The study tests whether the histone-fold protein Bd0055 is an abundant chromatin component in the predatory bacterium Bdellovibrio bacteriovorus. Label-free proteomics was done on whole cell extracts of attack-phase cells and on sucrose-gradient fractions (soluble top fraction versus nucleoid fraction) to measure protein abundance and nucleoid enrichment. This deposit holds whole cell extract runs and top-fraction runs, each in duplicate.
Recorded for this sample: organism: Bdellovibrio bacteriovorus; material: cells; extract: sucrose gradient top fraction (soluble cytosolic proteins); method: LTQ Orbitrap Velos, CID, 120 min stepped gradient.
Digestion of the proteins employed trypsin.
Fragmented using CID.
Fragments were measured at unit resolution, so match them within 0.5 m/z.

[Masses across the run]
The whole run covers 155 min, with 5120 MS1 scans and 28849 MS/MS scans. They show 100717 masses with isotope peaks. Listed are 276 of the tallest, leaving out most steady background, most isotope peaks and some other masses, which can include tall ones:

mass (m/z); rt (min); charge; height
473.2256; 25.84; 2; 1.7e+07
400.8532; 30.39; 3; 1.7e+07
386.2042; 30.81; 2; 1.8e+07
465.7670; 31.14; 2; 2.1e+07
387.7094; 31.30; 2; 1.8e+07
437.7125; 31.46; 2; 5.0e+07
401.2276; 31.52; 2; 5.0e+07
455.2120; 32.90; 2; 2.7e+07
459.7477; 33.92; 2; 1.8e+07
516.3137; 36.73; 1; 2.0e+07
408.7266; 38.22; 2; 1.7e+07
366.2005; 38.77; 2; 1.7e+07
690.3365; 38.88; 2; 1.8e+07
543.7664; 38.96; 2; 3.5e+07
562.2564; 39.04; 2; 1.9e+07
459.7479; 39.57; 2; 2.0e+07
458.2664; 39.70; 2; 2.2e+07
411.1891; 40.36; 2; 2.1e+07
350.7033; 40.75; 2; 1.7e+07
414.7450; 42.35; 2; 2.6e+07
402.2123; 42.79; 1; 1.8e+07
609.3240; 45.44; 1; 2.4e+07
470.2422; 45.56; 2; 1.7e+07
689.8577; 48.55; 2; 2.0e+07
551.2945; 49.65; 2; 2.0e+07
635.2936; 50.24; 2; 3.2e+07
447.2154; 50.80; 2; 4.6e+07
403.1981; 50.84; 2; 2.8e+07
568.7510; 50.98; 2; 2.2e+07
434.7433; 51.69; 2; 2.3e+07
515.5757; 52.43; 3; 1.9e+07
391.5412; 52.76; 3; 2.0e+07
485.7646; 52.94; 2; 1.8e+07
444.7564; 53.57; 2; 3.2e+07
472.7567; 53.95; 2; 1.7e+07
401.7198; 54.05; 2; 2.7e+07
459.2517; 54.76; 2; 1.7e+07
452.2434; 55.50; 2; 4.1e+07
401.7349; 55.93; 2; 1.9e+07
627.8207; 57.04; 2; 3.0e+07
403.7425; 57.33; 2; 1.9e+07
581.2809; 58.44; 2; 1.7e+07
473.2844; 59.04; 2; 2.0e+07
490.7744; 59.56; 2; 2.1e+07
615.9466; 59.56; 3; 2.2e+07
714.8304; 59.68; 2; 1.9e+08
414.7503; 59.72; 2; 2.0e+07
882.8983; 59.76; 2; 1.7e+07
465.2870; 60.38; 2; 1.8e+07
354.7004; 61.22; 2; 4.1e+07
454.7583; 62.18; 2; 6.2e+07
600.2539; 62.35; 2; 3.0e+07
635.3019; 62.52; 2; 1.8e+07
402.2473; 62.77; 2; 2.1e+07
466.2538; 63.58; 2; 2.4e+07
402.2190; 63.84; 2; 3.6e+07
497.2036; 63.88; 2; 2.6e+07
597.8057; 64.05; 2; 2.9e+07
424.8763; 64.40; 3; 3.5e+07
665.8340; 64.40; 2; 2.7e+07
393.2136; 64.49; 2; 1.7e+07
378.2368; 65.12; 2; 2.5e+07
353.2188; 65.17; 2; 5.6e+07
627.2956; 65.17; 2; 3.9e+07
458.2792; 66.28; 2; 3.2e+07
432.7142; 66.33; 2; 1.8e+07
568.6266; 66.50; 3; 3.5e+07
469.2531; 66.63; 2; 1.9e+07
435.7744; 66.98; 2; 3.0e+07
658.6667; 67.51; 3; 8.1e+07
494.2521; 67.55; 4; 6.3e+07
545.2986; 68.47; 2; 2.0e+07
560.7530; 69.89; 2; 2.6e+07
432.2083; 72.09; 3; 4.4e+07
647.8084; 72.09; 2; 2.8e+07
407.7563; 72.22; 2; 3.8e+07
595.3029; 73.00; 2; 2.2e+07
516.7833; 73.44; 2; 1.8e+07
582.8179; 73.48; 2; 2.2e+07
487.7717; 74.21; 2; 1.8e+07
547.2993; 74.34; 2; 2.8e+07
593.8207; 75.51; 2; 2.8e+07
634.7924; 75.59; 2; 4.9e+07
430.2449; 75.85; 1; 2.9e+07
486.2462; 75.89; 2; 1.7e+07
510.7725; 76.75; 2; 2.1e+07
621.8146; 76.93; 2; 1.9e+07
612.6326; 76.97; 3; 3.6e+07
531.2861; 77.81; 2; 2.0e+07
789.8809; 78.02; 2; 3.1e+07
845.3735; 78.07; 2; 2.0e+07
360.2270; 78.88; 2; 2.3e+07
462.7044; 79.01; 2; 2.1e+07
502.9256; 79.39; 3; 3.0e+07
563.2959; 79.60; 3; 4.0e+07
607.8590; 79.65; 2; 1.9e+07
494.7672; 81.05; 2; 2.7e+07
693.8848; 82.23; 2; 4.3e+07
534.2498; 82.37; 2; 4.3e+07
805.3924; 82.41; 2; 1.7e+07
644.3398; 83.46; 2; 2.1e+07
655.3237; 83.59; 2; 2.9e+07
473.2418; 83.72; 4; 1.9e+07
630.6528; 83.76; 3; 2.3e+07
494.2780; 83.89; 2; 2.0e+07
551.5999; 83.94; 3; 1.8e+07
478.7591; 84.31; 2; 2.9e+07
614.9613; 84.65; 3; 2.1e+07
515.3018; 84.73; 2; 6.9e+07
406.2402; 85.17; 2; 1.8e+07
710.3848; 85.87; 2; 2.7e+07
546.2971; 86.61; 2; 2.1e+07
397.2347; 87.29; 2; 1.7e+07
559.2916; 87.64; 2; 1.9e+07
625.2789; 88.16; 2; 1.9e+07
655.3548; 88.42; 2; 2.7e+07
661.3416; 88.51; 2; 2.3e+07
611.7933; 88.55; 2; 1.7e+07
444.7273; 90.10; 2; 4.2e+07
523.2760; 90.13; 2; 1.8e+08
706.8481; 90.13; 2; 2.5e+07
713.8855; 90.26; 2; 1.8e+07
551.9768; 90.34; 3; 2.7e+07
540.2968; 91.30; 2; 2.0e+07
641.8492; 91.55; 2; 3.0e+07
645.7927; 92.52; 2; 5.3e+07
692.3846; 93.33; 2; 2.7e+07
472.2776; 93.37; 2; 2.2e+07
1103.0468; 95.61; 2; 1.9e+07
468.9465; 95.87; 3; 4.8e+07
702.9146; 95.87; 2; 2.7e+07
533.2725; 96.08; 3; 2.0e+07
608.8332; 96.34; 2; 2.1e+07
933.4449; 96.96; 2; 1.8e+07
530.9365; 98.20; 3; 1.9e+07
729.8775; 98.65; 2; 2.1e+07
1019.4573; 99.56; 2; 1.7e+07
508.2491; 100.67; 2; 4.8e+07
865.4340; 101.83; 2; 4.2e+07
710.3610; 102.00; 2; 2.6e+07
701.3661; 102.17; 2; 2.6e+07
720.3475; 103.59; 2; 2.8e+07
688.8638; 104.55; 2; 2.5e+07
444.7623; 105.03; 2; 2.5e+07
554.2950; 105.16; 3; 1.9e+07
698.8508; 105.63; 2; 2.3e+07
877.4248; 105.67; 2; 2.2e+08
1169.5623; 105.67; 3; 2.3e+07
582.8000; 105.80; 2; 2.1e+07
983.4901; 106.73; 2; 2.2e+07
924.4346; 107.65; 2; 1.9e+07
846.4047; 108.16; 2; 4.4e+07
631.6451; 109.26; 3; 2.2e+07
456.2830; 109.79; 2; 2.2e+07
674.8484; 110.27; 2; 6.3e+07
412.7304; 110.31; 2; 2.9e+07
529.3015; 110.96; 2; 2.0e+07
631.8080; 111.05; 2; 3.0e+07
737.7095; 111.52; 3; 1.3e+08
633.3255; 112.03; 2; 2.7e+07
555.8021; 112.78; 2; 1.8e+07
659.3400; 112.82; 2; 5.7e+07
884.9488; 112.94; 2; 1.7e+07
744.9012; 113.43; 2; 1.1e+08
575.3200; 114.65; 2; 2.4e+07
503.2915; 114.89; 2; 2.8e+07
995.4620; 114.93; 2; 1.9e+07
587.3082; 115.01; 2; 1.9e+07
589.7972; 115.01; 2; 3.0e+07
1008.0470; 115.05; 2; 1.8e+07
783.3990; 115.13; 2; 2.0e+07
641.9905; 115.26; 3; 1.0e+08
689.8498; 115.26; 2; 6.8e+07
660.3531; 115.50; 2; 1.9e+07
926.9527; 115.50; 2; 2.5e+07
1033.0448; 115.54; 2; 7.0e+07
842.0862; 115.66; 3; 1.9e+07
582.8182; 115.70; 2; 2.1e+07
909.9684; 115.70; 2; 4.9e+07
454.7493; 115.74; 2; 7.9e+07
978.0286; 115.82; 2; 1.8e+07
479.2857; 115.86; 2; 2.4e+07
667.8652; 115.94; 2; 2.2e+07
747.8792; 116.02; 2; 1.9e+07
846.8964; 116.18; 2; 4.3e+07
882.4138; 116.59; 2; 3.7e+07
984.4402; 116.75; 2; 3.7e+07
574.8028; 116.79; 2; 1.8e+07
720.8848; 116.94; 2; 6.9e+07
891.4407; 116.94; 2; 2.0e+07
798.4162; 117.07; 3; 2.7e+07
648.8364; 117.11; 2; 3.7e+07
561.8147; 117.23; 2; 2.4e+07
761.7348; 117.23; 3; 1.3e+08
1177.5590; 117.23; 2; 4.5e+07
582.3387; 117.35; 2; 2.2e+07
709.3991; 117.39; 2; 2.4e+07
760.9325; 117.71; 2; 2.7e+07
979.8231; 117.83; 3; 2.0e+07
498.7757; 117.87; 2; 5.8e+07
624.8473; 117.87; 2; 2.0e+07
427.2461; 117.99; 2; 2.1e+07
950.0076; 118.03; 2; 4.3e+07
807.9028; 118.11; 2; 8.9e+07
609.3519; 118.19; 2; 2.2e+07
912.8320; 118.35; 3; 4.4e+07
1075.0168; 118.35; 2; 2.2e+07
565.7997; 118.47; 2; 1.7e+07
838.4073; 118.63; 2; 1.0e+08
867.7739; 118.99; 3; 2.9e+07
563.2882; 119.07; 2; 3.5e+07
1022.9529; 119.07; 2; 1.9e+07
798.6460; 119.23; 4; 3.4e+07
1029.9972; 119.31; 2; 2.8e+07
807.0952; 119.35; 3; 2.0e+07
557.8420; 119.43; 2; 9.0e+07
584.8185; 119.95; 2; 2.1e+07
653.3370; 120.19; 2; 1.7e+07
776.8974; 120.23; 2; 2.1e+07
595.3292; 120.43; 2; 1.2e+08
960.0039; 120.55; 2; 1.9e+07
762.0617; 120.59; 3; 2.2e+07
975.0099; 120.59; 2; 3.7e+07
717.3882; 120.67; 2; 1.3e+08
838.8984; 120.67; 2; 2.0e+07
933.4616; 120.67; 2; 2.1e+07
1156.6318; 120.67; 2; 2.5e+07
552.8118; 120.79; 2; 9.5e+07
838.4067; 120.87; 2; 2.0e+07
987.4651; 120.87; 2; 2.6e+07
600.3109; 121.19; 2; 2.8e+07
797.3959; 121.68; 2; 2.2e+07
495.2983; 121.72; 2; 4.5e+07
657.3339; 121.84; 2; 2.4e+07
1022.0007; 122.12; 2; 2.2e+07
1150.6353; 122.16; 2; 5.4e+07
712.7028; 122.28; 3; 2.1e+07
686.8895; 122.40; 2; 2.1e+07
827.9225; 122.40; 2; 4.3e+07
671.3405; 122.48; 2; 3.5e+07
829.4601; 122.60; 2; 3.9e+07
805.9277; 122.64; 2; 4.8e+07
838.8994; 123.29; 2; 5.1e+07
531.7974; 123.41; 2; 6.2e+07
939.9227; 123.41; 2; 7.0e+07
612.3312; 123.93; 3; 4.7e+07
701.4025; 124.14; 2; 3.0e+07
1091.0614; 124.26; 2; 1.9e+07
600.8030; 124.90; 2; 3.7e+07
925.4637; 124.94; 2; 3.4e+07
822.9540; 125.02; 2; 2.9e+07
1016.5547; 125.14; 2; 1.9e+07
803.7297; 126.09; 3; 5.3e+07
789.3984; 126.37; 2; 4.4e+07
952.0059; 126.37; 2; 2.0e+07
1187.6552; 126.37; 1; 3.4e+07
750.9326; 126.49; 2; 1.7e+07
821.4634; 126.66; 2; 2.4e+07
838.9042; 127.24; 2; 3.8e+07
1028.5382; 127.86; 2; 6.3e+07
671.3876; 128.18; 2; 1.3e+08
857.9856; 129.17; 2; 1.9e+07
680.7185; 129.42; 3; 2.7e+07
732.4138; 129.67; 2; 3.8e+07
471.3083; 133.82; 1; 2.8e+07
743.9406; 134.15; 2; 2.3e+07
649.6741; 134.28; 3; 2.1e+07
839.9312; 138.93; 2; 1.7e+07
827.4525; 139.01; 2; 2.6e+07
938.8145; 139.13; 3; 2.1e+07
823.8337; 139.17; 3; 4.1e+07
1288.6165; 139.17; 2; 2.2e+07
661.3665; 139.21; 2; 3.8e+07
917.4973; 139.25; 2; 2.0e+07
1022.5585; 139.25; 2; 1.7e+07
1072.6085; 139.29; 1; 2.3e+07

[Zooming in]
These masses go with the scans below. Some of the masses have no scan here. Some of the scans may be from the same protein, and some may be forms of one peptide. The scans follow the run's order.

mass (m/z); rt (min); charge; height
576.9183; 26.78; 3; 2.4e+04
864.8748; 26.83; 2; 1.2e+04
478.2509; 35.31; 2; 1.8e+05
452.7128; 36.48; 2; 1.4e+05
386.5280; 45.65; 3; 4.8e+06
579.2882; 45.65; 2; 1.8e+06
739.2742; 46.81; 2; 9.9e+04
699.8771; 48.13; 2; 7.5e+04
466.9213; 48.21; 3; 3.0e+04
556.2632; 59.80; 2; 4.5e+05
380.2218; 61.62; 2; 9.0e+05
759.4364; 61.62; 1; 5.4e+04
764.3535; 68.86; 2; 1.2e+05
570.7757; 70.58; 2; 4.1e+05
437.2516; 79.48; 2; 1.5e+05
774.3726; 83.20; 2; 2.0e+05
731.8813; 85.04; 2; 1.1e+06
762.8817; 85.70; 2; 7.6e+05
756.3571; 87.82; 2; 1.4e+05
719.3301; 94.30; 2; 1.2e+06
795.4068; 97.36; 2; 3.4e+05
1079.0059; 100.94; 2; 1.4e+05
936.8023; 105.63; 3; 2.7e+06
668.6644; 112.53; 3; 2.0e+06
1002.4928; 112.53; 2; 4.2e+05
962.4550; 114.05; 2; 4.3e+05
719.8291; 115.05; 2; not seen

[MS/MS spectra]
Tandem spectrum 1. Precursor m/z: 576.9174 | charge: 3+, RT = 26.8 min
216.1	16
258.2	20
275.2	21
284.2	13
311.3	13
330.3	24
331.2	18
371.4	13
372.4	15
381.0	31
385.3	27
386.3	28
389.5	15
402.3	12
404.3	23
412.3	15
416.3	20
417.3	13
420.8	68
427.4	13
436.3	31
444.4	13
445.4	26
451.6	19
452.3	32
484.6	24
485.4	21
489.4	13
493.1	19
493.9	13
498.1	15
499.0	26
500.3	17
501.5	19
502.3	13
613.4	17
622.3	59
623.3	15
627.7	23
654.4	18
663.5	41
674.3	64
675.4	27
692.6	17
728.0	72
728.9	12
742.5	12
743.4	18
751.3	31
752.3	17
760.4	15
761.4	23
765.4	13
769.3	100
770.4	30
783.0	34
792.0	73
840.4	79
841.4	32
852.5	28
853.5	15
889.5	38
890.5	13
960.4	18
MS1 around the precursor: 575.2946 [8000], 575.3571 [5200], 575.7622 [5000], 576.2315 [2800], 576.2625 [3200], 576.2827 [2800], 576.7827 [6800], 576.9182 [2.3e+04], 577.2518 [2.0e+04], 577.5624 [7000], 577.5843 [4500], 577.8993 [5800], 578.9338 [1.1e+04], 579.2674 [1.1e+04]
Peptide matches:
1. KSEAEESQAM(ox)M(ox)AEQK (0.99)
Marked peaks: b2 216.1, y2-NH3 258.2, y2 275.2, b7 2+ 381.0, y6 2+ 385.3, y3 404.3, b4 416.3, y7 2+ 420.8, b8-H2O 2+ 436.3, b8 2+ 445.4, y5 622.3, y5 13C 623.3, b12-H2O 2+ 654.4, b12 2+ 663.5, b6 674.3, b6 13C 675.4, b13 2+ 728.0, b7-H2O 743.4, b7 761.4, y6 769.3, y6 13C 770.4, b14-H2O 2+ 783.0, b14 2+ 792.0, y7 840.4, y7 13C 841.4, b8 889.5, b8 13C 890.5, b9 960.4

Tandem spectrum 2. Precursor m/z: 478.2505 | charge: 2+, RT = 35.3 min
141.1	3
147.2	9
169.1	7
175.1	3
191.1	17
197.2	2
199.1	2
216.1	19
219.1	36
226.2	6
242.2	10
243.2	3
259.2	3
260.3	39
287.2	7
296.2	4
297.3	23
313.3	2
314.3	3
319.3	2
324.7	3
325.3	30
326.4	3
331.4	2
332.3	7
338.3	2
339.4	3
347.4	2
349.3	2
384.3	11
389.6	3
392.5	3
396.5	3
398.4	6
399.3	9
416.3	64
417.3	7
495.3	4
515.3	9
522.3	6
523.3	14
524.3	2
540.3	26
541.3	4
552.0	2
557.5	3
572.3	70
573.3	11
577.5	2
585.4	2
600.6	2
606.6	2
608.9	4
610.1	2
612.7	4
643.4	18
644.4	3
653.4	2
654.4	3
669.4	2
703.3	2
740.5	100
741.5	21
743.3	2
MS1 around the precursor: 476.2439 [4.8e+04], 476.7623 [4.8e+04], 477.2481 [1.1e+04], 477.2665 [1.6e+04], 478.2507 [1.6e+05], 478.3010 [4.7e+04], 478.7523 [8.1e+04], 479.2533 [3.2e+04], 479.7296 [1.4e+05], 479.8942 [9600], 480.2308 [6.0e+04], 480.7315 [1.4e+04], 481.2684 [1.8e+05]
Peptide matches:
1. TNPAGVPGSR (0.99)
Marked peaks: y1 175.1, b2-NH3 199.1, b2 216.1, b3-NH3 296.2, y3 319.3, b4 384.3, y4 416.3, y4 13C 417.3, y5 515.3, b6-H2O 522.3, b6-NH3 523.3, b6-NH3 13C 524.3, b6 540.3, b6 13C 541.3, y6 572.3, y6 13C 573.3, y7 643.4, y7 13C 644.4, y8 740.5, y8 13C 741.5

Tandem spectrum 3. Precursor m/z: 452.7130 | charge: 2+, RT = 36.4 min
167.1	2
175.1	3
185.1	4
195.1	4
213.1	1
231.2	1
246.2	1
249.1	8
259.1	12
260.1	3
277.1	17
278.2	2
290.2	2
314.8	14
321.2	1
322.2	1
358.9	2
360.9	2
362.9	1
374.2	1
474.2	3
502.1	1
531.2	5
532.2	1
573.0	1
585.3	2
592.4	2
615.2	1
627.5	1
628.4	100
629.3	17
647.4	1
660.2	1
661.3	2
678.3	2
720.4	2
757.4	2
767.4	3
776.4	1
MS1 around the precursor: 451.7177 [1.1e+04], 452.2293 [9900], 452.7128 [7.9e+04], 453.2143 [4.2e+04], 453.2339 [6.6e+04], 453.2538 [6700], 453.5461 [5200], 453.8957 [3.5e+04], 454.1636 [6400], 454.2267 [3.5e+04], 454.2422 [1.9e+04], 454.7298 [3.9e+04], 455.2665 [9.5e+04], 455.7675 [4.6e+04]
Peptide matches:
1. M(ox)EPGALDR (0.99)
Marked peaks: y1 175.1, a2 249.1, b2-H2O 259.1, b2 277.1, y2 290.2, y6 2+ 314.8, y5 531.2, y5 13C 532.2, y6 628.4, y6 13C 629.3

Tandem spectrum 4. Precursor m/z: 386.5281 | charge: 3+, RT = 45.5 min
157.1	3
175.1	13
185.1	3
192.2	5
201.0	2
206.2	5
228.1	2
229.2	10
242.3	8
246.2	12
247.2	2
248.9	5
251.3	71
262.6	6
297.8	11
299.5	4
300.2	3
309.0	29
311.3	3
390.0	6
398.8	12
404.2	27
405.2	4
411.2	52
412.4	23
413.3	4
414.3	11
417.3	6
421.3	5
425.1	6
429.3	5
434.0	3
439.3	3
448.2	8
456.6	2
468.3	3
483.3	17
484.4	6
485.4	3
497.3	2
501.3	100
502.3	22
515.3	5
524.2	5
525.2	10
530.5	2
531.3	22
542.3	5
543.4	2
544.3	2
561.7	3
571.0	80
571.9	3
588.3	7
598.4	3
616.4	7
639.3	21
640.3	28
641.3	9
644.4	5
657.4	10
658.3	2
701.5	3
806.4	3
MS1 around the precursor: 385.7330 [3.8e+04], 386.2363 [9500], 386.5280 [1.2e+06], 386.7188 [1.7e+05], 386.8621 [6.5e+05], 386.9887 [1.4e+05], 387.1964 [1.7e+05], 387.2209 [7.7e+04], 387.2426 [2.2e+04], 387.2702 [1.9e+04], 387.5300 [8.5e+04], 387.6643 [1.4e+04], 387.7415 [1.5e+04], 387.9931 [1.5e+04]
Peptide matches:
1. QYHIDPSAAR (0.99)
Marked peaks: y1-H2O 157.1, y1 175.1, y2-NH3 229.2, y2 246.2, y5 2+ 251.3, y6 2+ 309.0, y4 404.2, y4 13C 405.2, b3-H2O 411.2, b7 2+ 421.3, b3 429.3, b9-H2O 2+ or y5-H2O 483.3, y5 501.3, y5 13C 502.3, y9 2+ 515.3, b4-NH3 525.2, b4 542.3, b4 13C 543.4, y6 616.4, b5-H2O 639.3, b5-NH3 640.3, b5-NH3 13C 641.3, b5 657.4, b5 13C 658.3

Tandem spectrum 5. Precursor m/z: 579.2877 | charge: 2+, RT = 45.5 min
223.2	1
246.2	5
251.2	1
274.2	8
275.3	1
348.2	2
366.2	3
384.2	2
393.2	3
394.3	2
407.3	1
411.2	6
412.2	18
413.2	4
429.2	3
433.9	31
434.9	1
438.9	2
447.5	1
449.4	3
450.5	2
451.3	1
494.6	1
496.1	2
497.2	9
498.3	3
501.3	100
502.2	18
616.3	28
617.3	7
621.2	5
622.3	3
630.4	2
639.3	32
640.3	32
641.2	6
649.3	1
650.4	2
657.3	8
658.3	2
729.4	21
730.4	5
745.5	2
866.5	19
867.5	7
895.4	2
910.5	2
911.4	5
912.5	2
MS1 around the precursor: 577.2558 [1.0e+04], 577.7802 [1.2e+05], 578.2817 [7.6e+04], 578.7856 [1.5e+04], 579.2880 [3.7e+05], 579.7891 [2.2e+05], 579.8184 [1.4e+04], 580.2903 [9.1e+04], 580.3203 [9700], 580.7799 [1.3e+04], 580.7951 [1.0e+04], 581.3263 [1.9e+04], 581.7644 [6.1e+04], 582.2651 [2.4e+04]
The same neutral mass as scan 4, at another charge and at about the same time. The peaks in common include scan 4's b3, b5, y2, y5 and y6.
Peptide matches:
1. QYHIDPSAAR (0.99)
Marked peaks: y2 246.2, b2-H2O 274.2, b3-H2O 411.2, b3-NH3 412.2, b3-NH3 13C 413.2, b3 429.2, y8 2+ 433.9, y5 501.3, y5 13C 502.2, y6 616.3, y6 13C 617.3, b5-H2O 639.3, b5 657.3, b5 13C 658.3, y7 729.4, y7 13C 730.4, y8 866.5, y8 13C 867.5, b8-NH3 895.4, b8 912.5

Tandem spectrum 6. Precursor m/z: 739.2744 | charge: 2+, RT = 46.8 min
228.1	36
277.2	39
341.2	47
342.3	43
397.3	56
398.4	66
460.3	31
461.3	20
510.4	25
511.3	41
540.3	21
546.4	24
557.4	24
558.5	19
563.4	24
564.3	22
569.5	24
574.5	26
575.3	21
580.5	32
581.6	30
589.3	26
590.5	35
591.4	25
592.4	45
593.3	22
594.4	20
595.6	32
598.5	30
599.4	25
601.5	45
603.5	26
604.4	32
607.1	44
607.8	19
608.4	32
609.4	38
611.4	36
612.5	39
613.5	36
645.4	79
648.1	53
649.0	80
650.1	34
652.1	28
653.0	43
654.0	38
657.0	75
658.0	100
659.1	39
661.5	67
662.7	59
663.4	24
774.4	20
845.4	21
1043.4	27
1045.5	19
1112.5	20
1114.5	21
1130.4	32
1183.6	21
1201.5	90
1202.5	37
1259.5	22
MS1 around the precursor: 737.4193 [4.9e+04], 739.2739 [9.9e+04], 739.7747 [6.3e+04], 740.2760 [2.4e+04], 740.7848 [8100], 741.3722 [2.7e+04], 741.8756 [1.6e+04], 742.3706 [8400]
Peptide matches: unidentified

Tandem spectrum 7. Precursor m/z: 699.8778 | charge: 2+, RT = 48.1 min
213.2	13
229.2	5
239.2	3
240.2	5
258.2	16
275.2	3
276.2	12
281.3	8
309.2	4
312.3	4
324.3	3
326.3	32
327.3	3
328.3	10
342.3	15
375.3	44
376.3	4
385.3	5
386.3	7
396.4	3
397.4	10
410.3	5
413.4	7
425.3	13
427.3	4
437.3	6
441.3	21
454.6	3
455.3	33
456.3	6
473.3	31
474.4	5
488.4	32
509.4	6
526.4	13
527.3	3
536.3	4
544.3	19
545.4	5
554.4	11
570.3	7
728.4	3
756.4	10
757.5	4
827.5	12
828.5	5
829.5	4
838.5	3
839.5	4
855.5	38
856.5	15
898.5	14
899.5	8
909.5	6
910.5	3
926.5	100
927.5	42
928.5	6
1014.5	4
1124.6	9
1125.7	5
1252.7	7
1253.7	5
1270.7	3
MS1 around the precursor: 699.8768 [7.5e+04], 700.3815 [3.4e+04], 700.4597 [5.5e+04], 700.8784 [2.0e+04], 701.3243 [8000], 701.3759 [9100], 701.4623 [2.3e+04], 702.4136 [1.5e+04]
Peptide matches:
1. RVEGQWVAPTQK (0.99)
Marked peaks: b2-NH3 239.2, y2-NH3 258.2, y2 275.2, b3 385.3, b4-NH3 425.3, y4-H2O 455.3, y4 473.3, y4 13C 474.4, y5-H2O 526.4, y5 544.3, y5 13C 545.4, b5 570.3, a6 728.4, b6 756.4, b6 13C 757.5, a7 827.5, b7-NH3 838.5, b7 855.5, b7 13C 856.5, a8 898.5, b8-NH3 909.5, b8-NH3 13C 910.5, b8 926.5, b8 13C 927.5, y9 1014.5, b10 1124.6, b11 1252.7, b11 13C 1253.7

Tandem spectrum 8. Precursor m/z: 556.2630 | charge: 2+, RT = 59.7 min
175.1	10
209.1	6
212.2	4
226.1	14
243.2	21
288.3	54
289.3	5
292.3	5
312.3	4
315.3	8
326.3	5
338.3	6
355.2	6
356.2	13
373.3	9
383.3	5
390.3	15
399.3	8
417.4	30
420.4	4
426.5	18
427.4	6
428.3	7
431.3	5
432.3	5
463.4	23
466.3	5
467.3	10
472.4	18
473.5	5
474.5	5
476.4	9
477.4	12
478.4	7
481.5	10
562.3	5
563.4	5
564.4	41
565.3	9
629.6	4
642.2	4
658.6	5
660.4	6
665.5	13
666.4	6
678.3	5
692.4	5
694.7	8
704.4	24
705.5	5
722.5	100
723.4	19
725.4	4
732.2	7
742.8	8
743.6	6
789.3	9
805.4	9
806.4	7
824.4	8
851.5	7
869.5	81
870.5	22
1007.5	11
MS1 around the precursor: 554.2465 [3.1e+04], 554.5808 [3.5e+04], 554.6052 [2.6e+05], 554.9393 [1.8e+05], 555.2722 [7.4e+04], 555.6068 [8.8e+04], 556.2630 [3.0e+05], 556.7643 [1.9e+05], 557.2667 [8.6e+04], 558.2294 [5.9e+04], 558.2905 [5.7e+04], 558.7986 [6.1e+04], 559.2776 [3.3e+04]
Peptide matches:
1. NQM(ox)GTFEIR (0.99)
Marked peaks: y1 175.1, b2-NH3 226.1, b2 243.2, y2 288.3, b3-NH3 373.3, b3 390.3, y3-H2O 399.3, y3 417.4, y4 564.4, y4 13C 565.3, y5 665.5, y5 13C 666.4, b6-NH3 678.3, y6-H2O 704.4, y6 722.5, y6 13C 723.4, b7 824.4, y7-H2O 851.5, y7 869.5, y7 13C 870.5

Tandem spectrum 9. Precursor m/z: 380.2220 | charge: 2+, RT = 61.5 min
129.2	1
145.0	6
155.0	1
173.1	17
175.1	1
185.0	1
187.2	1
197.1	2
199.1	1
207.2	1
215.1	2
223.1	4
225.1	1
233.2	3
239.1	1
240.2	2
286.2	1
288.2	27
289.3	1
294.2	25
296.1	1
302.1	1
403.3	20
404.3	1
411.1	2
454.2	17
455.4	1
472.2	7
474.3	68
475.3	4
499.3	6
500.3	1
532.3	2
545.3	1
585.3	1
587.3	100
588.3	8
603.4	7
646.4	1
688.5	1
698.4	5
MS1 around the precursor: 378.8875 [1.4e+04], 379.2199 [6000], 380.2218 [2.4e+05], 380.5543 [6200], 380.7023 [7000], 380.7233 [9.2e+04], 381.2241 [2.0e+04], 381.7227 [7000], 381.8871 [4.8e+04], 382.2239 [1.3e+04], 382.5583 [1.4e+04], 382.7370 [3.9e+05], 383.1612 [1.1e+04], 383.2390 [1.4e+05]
Peptide matches:
1. ATLADLR (0.99)
Marked peaks: a2 145.0, b2 173.1, y2 288.2, y5 2+ 294.2, y3 403.3, y3 13C 404.3, b5-H2O 454.2, b5 472.2, y4 474.3, y4 13C 475.3, y5 587.3, y5 13C 588.3

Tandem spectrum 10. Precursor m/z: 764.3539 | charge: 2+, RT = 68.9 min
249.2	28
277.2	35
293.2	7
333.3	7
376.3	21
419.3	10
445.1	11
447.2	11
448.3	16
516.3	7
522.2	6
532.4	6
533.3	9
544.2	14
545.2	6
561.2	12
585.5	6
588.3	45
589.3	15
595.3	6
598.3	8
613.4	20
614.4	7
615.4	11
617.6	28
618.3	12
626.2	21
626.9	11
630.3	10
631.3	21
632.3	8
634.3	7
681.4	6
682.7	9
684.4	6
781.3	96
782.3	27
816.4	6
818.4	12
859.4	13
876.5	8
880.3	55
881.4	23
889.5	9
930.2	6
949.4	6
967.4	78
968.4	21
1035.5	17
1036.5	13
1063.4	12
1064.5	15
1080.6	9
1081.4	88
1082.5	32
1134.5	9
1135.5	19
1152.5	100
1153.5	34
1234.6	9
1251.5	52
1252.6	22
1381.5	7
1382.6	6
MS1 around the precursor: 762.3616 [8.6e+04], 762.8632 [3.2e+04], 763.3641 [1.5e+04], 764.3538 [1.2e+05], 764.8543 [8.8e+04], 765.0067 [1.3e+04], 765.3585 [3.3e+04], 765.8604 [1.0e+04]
Peptide matches:
1. YLVANSVEGM(ox)DADK (0.99)
Marked peaks: a2 249.2, b2 277.2, y3 333.3, b3 376.3, a4 419.3, b4 447.2, y4 448.3, y10-H2O 2+ 532.4, a5 533.3, b5-NH3 544.2, b5-NH3 13C 545.2, b5 561.2, y5 595.3, y12 2+ 626.2, b6-H2O 630.3, b6-NH3 631.3, b6-NH3 13C 632.3, y6-H2O 634.3, y13 2+ 682.7, y7 781.3, y7 13C 782.3, b8-NH3 859.4, b8 876.5, y8 880.3, y8 13C 881.4, y9-H2O 949.4, y9 967.4, y9 13C 968.4, b10-NH3 or y10-H2O 1063.4, y10-NH3 1064.5, b10 1080.6, y10 1081.4, y10 13C 1082.5, y11-H2O 1134.5, y11-NH3 1135.5, y11 1152.5, y11 13C 1153.5, y12 1251.5, y12 13C 1252.6, b13 1381.5, b13 13C 1382.6

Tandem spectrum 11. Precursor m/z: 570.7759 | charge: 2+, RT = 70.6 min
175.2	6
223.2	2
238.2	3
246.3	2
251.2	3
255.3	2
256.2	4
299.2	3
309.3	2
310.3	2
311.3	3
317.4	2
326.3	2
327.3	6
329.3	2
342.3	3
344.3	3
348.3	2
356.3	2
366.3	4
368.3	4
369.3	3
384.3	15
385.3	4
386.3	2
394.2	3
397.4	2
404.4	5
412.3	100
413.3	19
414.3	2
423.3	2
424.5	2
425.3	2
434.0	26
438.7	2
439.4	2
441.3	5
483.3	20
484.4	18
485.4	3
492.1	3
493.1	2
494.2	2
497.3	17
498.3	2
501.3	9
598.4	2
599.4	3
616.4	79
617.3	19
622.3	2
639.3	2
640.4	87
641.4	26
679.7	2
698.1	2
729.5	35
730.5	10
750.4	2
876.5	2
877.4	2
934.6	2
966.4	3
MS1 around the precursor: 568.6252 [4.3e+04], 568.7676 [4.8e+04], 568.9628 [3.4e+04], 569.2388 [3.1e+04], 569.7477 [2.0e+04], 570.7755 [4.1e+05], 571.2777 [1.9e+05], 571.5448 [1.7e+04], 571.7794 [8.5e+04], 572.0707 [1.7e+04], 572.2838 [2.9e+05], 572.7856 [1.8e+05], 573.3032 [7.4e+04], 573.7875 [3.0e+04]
Relative to scan 5, the neutral mass is about 17.02 Da lighter. The peaks in common include that scan's y2, y5, y6, y7 and y8 2+. Moved by the same mass: that scan's b3 to 412.3, b5 to 640.4.
Peptide matches:
1. (pyro)-QYHIDPSAAR (0.99)
Marked peaks: y1 175.2, y2 246.3, y5 2+ 251.2, y3-H2O 299.2, a3 384.3, b3-H2O 394.2, y4 404.4, b3 412.3, b3 13C 413.3, y8 2+ 434.0, y5-H2O 483.3, a4 497.3, y5 501.3, y6-NH3 599.4, y6 616.4, y6 13C 617.3, b5-H2O 622.3, b5 640.4, b5 13C 641.4, y7 729.5, y7 13C 730.5, b9 966.4

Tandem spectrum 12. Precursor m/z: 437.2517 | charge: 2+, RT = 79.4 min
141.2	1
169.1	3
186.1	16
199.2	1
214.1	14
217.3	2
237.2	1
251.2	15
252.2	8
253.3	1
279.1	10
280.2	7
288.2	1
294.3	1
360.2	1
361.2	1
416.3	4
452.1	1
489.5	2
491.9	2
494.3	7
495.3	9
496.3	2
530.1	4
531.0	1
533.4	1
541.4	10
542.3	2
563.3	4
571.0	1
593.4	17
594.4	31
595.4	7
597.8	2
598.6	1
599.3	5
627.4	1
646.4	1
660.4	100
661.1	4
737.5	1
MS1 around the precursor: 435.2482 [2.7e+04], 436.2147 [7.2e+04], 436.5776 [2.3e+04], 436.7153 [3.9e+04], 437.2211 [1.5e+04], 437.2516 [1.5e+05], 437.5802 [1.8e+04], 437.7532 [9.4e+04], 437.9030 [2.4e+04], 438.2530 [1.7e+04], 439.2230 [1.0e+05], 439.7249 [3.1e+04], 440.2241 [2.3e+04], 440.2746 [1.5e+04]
Peptide matches:
1. NVPFQLR (0.95)
Marked peaks: a2 186.1, b2 214.1, y3 416.3, y4 563.3, y5 660.4

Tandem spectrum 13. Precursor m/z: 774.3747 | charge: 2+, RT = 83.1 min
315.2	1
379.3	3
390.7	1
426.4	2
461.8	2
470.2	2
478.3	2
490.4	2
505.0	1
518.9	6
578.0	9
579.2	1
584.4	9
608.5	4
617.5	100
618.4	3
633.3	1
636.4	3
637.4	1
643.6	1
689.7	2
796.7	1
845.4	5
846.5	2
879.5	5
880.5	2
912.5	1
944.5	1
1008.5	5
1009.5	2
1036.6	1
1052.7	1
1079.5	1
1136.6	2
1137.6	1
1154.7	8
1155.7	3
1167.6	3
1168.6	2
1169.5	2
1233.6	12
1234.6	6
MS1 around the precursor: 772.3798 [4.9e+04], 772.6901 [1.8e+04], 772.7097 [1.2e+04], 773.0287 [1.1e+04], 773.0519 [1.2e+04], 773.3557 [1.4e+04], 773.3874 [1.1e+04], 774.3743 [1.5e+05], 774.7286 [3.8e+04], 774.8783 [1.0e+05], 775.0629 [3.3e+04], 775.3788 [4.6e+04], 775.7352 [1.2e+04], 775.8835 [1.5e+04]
Peptide matches:
1. SNLPGAEDQGTVGFR (0.99)
Marked peaks: y3 379.3, y4 478.3, y12-H2O 2+ 608.5, y12 2+ 617.5, y6 636.4, y6 13C 637.4, y8 879.5, y8 13C 880.5, b9 912.5, y9 1008.5, y9 13C 1009.5, y11 1136.6, y11 13C 1137.6, y12 1233.6, y12 13C 1234.6

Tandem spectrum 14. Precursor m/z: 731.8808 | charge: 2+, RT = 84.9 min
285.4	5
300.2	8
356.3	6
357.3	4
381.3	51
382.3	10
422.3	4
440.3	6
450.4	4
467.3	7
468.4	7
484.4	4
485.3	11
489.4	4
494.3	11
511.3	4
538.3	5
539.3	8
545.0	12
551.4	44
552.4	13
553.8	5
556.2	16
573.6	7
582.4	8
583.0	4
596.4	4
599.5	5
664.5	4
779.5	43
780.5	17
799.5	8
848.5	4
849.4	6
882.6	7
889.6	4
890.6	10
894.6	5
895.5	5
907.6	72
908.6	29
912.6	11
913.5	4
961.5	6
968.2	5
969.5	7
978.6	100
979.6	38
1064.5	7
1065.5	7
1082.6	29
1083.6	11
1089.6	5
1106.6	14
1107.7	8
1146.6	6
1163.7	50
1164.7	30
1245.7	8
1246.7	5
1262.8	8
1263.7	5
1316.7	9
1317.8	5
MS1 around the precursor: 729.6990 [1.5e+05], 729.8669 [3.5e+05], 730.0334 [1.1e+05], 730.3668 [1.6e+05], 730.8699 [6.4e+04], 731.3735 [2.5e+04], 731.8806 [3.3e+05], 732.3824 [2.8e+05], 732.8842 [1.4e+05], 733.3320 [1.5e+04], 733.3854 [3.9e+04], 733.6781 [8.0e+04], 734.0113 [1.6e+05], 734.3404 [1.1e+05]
Peptide matches:
1. AEVGQAQDLGIYAK (0.99)
Marked peaks: b3 300.2, y3 381.3, y3 13C 382.3, b5-H2O 467.3, b5 485.3, y4 494.3, b6-H2O 538.3, b6-NH3 539.3, y10-H2O 2+ 545.0, y5 551.4, y5 13C 552.4, y10 2+ 553.8, b6 556.2, y11 2+ 582.4, y6 664.5, y7 779.5, y7 13C 780.5, b8 799.5, y8-H2O 889.6, y8-NH3 890.6, b9-H2O 894.6, b9-NH3 895.5, y8 907.6, y8 13C 908.6, b9 912.6, b9 13C 913.5, y9-NH3 961.5, b10 969.5, y9 978.6, y9 13C 979.6, b11-H2O 1064.5, b11 1082.6, b11 13C 1083.6, y10-NH3 1089.6, y10 1106.6, y10 13C 1107.7, y11-NH3 1146.6, y11 1163.7, y11 13C 1164.7, b12 1245.7, b12 13C 1246.7, y12 1262.8, y12 13C 1263.7, b13 1316.7, b13 13C 1317.8

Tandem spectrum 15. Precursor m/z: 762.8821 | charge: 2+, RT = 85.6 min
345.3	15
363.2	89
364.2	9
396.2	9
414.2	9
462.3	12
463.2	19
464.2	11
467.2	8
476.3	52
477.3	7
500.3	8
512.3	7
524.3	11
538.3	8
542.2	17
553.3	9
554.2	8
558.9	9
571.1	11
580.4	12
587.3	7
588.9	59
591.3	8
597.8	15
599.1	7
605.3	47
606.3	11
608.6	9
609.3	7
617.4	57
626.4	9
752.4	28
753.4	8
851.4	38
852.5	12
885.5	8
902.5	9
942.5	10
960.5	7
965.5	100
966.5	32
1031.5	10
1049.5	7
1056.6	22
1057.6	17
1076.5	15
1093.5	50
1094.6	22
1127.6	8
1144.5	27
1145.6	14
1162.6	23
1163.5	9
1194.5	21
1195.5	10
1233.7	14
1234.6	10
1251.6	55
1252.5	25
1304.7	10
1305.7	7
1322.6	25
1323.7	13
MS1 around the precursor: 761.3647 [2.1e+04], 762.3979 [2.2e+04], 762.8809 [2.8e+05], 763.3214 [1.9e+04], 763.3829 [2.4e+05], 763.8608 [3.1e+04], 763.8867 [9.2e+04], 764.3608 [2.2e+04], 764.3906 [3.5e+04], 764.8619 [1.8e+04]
Peptide matches:
1. TTAGTQNVFEISEK (0.99)
Marked peaks: y3 363.2, y3 13C 364.2, b5-H2O 414.2, y4 476.3, y4 13C 477.3, b6-H2O 542.2, y5-H2O 587.3, y10-H2O 2+ 588.9, y10 2+ 597.8, y5 605.3, y5 13C 606.3, y11-H2O 2+ 617.4, y11 2+ 626.4, y6 752.4, y6 13C 753.4, y7 851.4, y7 13C 852.5, b9-H2O 902.5, y8 965.5, y8 13C 966.5, b10-H2O 1031.5, b10 1049.5, y9-NH3 1076.5, y9 1093.5, y9 13C 1094.6, b11-H2O 1144.5, b11 1162.6, b11 13C 1163.5, y10 1194.5, y10 13C 1195.5, y11 1251.6, y11 13C 1252.5, y12 1322.6, y12 13C 1323.7

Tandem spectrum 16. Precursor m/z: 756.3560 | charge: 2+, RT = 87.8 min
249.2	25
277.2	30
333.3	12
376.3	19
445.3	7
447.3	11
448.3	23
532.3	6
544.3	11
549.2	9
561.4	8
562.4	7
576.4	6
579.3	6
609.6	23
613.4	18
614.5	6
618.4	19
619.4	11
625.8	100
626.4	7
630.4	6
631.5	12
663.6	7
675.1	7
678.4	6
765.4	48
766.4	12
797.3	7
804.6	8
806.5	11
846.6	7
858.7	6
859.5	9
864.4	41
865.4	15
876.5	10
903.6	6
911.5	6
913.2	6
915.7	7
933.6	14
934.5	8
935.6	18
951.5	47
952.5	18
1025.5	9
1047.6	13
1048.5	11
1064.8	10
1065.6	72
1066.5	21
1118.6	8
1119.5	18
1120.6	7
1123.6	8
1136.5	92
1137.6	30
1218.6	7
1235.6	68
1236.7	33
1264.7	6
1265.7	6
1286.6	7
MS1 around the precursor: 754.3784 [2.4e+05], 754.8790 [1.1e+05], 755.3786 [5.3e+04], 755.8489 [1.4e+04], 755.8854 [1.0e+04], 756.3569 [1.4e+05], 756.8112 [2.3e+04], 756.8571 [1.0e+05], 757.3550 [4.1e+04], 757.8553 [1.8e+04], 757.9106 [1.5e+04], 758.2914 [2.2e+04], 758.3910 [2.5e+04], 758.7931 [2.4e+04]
Against scan 10, this peptide measures about 16.00 Da lighter. Shared peaks include scan 10's b2, b3, b4, b5, b8, y3 and y4. Shifted by that mass: that scan's y5 to 579.3, y7 to 765.4, y8 to 864.4, y9 to 951.5, y10 to 1065.6.
Peptide matches:
1. YLVANSVEGMDADK (0.99)
Marked peaks: a2 249.2, b2 277.2, y3 333.3, b3 376.3, b4 447.3, y4 448.3, b5-NH3 544.3, b5 561.4, y5 579.3, y12 2+ or y6-H2O 618.4, b6-H2O 630.4, b6-NH3 631.5, y13 2+ 675.1, y7 765.4, y7 13C 766.4, b8-NH3 859.5, y8 864.4, y8 13C 865.4, b8 876.5, b9-H2O 915.7, b9 933.6, b9 13C 934.5, y9 951.5, y9 13C 952.5, b10-NH3 or y10-H2O 1047.6, y10 1065.6, y10 13C 1066.5, y11-H2O 1118.6, y11-NH3 1119.5, y11-NH3 13C 1120.6, y11 1136.5, y11 13C 1137.6, y12-NH3 1218.6, y12 1235.6, y12 13C 1236.7

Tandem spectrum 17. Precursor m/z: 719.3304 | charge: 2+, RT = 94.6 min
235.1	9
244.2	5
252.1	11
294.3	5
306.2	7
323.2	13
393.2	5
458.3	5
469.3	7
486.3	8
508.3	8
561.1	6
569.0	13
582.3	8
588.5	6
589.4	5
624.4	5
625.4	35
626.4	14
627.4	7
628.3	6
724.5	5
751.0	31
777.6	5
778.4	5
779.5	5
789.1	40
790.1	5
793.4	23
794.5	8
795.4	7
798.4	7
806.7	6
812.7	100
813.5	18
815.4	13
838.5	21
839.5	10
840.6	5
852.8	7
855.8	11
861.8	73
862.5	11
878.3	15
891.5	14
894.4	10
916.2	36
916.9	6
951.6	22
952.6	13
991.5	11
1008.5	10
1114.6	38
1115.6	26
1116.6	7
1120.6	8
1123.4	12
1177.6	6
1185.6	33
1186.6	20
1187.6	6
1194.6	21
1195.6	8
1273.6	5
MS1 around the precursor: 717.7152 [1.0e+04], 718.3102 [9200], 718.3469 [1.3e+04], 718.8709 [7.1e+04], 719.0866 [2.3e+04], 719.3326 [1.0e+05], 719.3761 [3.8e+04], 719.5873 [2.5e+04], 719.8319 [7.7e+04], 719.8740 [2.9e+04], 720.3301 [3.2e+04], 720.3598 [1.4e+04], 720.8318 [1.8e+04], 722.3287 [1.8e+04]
Peptide matches:
1. DQADNTAVDDFVK (0.90)
Marked peaks: b2 244.2, y3 393.2, y4 508.3, y7 793.4, y7 13C 794.5, b8-NH3 798.4, b8 815.4, y8 894.4, y9-NH3 991.5, y9 1008.5, y10 1123.4, y11-NH3 1177.6, y11 1194.6, y11 13C 1195.6, b12-H2O 1273.6

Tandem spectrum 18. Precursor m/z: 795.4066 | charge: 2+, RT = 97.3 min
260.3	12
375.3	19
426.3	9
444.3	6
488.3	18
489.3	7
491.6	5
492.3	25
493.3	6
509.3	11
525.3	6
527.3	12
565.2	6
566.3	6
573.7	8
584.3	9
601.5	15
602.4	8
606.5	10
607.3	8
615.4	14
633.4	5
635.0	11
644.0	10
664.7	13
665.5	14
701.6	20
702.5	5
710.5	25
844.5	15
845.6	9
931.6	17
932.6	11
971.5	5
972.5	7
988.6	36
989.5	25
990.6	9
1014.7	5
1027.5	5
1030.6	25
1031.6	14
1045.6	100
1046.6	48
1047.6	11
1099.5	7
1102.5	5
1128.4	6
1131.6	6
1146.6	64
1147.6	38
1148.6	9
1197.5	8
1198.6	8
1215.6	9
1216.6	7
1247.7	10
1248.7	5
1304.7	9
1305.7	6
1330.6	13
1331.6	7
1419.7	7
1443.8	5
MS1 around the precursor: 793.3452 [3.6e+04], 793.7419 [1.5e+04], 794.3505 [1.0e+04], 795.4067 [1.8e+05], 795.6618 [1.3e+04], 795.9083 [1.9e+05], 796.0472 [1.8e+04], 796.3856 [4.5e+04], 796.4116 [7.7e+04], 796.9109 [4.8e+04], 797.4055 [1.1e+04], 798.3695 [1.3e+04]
Peptide matches:
1. VADGTTGGSNELLDLK (0.99)
Marked peaks: y2 260.3, y3 375.3, b5-H2O 426.3, b5 444.3, y4 488.3, y4 13C 489.3, b6-H2O 527.3, b7-H2O 584.3, y5 601.5, y12-H2O 2+ 615.4, y13-H2O 2+ 644.0, y14-H2O 2+ 701.6, y14 2+ 710.5, y7 844.5, y7 13C 845.6, y8 931.6, y8 13C 932.6, b11-NH3 972.5, y9 988.6, y10-H2O 1027.5, y10 1045.6, y10 13C 1046.6, b12 1102.5, y11 1146.6, y11 13C 1147.6, b13 1215.6, b13 13C 1216.6, y12 1247.7, y12 13C 1248.7, y13 1304.7, y13 13C 1305.7, b14 1330.6, b14 13C 1331.6, y14 1419.7, b15 1443.8

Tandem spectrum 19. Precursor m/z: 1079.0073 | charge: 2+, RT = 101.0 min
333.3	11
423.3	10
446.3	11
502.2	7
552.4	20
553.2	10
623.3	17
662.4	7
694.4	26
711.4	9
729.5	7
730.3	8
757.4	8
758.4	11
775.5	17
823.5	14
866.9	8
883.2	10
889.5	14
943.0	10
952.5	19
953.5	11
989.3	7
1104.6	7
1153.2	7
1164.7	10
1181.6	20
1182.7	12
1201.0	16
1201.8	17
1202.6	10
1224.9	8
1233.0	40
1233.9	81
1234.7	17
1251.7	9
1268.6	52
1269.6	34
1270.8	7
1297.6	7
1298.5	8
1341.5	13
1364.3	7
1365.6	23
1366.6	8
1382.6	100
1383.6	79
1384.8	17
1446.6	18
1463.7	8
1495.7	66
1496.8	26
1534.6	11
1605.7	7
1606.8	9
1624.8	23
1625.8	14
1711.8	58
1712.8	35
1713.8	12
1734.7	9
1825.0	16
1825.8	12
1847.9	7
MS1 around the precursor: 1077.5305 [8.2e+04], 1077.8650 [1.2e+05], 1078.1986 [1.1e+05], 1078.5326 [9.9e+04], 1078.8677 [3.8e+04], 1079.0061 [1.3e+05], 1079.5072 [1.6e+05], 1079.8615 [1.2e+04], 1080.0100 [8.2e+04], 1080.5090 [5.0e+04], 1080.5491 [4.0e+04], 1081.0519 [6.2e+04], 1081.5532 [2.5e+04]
Peptide matches:
1. M(ox)GQISEINSQTEEAAEIYK (0.99)
Marked peaks: b3 333.3, y3 423.3, b4 446.3, y4 552.4, y5 623.3, b6 662.4, y6 694.4, b7-H2O 757.4, b7-NH3 758.4, b7 775.5, y7 823.5, b8 889.5, y8 952.5, y8 13C 953.5, b10 1104.6, y10 1181.6, y10 13C 1182.7, y11-NH3 1251.7, y11 1268.6, y11 13C 1269.6, y12-NH3 1365.6, y12-NH3 13C 1366.6, y12 1382.6, y12 13C 1383.6, b13-NH3 1446.6, b13 1463.7, y13 1495.7, y13 13C 1496.8, b14 1534.6, b15 1605.7, y14-H2O 1606.8, y14 1624.8, y14 13C 1625.8, y15 1711.8, y15 13C 1712.8, b16 1734.7, y16 1825.0, y16 13C 1825.8, b17 1847.9

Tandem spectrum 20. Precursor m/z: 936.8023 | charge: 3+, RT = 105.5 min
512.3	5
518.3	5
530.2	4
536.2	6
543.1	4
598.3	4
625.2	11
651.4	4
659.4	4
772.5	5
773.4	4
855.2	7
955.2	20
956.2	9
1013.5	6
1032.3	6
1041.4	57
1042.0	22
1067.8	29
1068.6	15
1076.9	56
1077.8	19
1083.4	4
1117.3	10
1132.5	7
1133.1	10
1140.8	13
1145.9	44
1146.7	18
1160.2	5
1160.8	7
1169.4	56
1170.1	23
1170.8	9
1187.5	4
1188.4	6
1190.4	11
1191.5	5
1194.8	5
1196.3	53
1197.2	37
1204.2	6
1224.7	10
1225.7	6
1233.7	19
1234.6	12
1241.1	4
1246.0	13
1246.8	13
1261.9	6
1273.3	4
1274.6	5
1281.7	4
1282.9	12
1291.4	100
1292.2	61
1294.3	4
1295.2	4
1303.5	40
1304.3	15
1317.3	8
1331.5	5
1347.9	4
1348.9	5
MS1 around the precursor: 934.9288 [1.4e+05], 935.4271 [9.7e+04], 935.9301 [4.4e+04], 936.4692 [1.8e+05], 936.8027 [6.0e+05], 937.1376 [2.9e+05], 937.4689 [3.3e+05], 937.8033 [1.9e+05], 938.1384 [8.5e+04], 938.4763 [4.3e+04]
Peptide matches: no peptide assigned

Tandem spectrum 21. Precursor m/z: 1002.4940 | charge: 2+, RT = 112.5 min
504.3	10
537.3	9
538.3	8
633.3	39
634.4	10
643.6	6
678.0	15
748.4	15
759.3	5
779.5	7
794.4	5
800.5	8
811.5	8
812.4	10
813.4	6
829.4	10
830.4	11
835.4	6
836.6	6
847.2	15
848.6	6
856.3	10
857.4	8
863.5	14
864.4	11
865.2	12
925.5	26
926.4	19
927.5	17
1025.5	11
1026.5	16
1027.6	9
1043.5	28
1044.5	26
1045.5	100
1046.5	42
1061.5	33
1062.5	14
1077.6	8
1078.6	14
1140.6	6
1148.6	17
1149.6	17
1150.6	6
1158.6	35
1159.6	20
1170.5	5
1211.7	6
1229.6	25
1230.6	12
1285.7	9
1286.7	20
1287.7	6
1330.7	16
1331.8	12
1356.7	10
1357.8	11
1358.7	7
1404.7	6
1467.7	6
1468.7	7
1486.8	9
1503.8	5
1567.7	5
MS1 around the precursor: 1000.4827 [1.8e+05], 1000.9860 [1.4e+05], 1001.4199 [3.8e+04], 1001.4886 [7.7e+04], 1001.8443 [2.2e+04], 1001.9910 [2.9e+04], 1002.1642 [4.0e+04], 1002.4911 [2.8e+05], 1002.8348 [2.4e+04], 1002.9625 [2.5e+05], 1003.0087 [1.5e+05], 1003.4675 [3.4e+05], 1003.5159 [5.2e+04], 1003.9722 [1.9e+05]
Peptide matches:
1. M(ox)EELEAHAIENAIVQYK (0.90)
Marked peaks: y4 537.3, y5-NH3 or b11-H2O 2+ 633.3, y11 2+ 643.6, b12 2+ 678.0, y7 835.4, b7 856.3, y9 1077.6, y10 1148.6, y11 1285.7, y12 1356.7, y13-NH3 1468.7

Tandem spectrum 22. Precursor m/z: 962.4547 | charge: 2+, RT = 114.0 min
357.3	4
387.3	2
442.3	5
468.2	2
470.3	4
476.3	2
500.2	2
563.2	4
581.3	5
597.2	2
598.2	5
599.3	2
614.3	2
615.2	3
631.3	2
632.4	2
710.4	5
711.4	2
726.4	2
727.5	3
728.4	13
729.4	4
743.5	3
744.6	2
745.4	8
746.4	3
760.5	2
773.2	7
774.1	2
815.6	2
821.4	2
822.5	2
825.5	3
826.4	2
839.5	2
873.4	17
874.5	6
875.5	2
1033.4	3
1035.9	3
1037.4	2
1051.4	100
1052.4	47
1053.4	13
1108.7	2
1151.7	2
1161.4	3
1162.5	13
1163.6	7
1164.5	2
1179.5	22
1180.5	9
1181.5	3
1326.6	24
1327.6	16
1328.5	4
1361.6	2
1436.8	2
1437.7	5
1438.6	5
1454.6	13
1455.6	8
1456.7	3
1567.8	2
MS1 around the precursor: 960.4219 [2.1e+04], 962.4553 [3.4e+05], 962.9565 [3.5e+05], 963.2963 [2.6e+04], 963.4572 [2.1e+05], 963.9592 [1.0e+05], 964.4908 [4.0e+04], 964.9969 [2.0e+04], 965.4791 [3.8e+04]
Peptide matches:
1. IENIQFQPEDFSEAEK (0.99)
Marked peaks: b3 357.3, a4 442.3, b4 470.3, y4 476.3, y5 563.2, b5-NH3 581.3, b5 598.2, b5 13C 599.3, y6 710.4, y6 13C 711.4, b6-H2O 727.5, b6-NH3 728.4, b6-NH3 13C 729.4, b6 745.4, b6 13C 746.4, y7 825.5, y7 13C 826.4, b7 873.4, b7 13C 874.5, y9-H2O 1033.4, y9 1051.4, y9 13C 1052.4, y10-H2O 1161.4, y10-NH3 1162.5, y10-NH3 13C 1163.6, y10 1179.5, y10 13C 1180.5, y11 1326.6, y11 13C 1327.6, b11 1361.6, y12-NH3 1437.7, y12-NH3 13C 1438.6, y12 1454.6, y12 13C 1455.6

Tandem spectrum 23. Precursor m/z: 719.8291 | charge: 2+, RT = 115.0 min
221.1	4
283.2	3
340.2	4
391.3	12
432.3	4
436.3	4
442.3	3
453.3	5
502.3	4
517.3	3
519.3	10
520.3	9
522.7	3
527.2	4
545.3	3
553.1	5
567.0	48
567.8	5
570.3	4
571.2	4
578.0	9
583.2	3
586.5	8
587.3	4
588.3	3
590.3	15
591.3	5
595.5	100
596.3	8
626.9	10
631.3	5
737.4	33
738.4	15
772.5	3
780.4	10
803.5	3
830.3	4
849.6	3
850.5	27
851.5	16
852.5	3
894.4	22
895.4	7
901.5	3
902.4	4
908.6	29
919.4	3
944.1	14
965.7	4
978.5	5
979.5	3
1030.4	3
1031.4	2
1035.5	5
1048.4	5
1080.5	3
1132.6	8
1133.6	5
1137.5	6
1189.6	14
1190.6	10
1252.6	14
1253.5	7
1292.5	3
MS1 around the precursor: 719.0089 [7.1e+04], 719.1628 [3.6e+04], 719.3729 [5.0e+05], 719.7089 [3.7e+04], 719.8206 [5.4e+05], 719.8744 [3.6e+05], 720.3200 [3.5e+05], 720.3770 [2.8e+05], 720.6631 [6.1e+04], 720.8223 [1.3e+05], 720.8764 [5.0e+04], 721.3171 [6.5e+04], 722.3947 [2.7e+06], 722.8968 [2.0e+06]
Peptide matches:
1. SVDGWNMEEPFK (0.90)
Marked peaks: y3 391.3, y4-H2O 502.3, a5 517.3, y4 520.3, b5-H2O 527.2, b5 545.3, y10 2+ 626.9, y6 780.4, y7 894.4, y7 13C 895.4, b8-H2O 901.5, b8-NH3 902.4, b8 919.4, b9-H2O 1030.4, b9 1048.4, y8 1080.5, y9 1137.5, y10 1252.6, y10 13C 1253.5, b11 1292.5

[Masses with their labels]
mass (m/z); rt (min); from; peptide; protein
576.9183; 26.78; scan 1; KSEAEESQAM(ox)M(ox)AEQK; DUF4340 domain-containing protein (Q6MP40)
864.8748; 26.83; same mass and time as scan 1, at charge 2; KSEAEESQAM(ox)M(ox)AEQK; DUF4340 domain-containing protein (Q6MP40)
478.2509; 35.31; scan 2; TNPAGVPGSR; fliF
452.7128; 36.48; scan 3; M(ox)EPGALDR; DUF4340 domain-containing protein (Q6MP40)
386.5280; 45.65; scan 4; QYHIDPSAAR; DNA binding HTH domain-containing protein (Q6MNL0)
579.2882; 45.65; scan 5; QYHIDPSAAR; DNA binding HTH domain-containing protein (Q6MNL0)
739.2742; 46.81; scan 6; unlabelled; -
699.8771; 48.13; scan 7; RVEGQWVAPTQK; DUF4340 domain-containing protein (Q6MP40)
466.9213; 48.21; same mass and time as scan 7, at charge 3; RVEGQWVAPTQK; DUF4340 domain-containing protein (Q6MP40)
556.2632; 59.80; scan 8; NQM(ox)GTFEIR; DUF4340 domain-containing protein (Q6MP40)
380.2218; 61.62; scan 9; ATLADLR; DUF4340 domain-containing protein (Q6MP40)
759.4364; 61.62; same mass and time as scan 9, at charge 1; ATLADLR; DUF4340 domain-containing protein (Q6MP40)
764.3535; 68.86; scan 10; YLVANSVEGM(ox)DADK; fliF
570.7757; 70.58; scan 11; (pyro)-QYHIDPSAAR; DNA binding HTH domain-containing protein (Q6MNL0)
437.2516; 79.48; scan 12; NVPFQLR; fliF
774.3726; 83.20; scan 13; SNLPGAEDQGTVGFR; fliF
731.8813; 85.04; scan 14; AEVGQAQDLGIYAK; DUF4340 domain-containing protein (Q6MP40)
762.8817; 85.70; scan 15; TTAGTQNVFEISEK; DUF4340 domain-containing protein (Q6MP40)
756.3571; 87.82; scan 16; YLVANSVEGMDADK; fliF
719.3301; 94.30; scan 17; DQADNTAVDDFVK; DUF4340 domain-containing protein (Q6MP40)
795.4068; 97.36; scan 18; VADGTTGGSNELLDLK; fliF
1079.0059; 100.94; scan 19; M(ox)GQISEINSQTEEAAEIYK; Outer membrane lipoprotein BamD-like domain-containing protein (Q6MLB2)
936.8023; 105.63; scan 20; unlabelled; -
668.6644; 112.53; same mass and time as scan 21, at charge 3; M(ox)EELEAHAIENAIVQYK; DNA binding HTH domain-containing protein (Q6MNL0)
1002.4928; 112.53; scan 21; M(ox)EELEAHAIENAIVQYK; DNA binding HTH domain-containing protein (Q6MNL0)
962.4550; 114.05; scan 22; IENIQFQPEDFSEAEK; fliF
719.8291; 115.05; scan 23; SVDGWNMEEPFK; DUF4340 domain-containing protein (Q6MP40)

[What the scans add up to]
- Scans 1, 3, 7, 8, 9, 14, 15, 17 and 23: 9 peptides of DUF4340 domain-containing protein (Bd1026, Q6MP40). These scans cover residues 65-89, 124-137, 192-212, 261-274, 284-291, 295-301 and 311-325 of its 327 residues.
- Scans 2, 10, 12, 13, 16, 18 and 22: 6 peptides of Flagellar M-ring protein (fliF, Q6MHY0). These scans cover residues 73-79, 196-209, 223-238, 304-328 and 414-429 of its 549 residues.
- Scans 4, 5, 11 and 21: 2 peptides of DNA binding HTH domain-containing protein (Bd1238, Q6MNL0). These scans cover residues 90-106 and 129-138 of its 144 residues.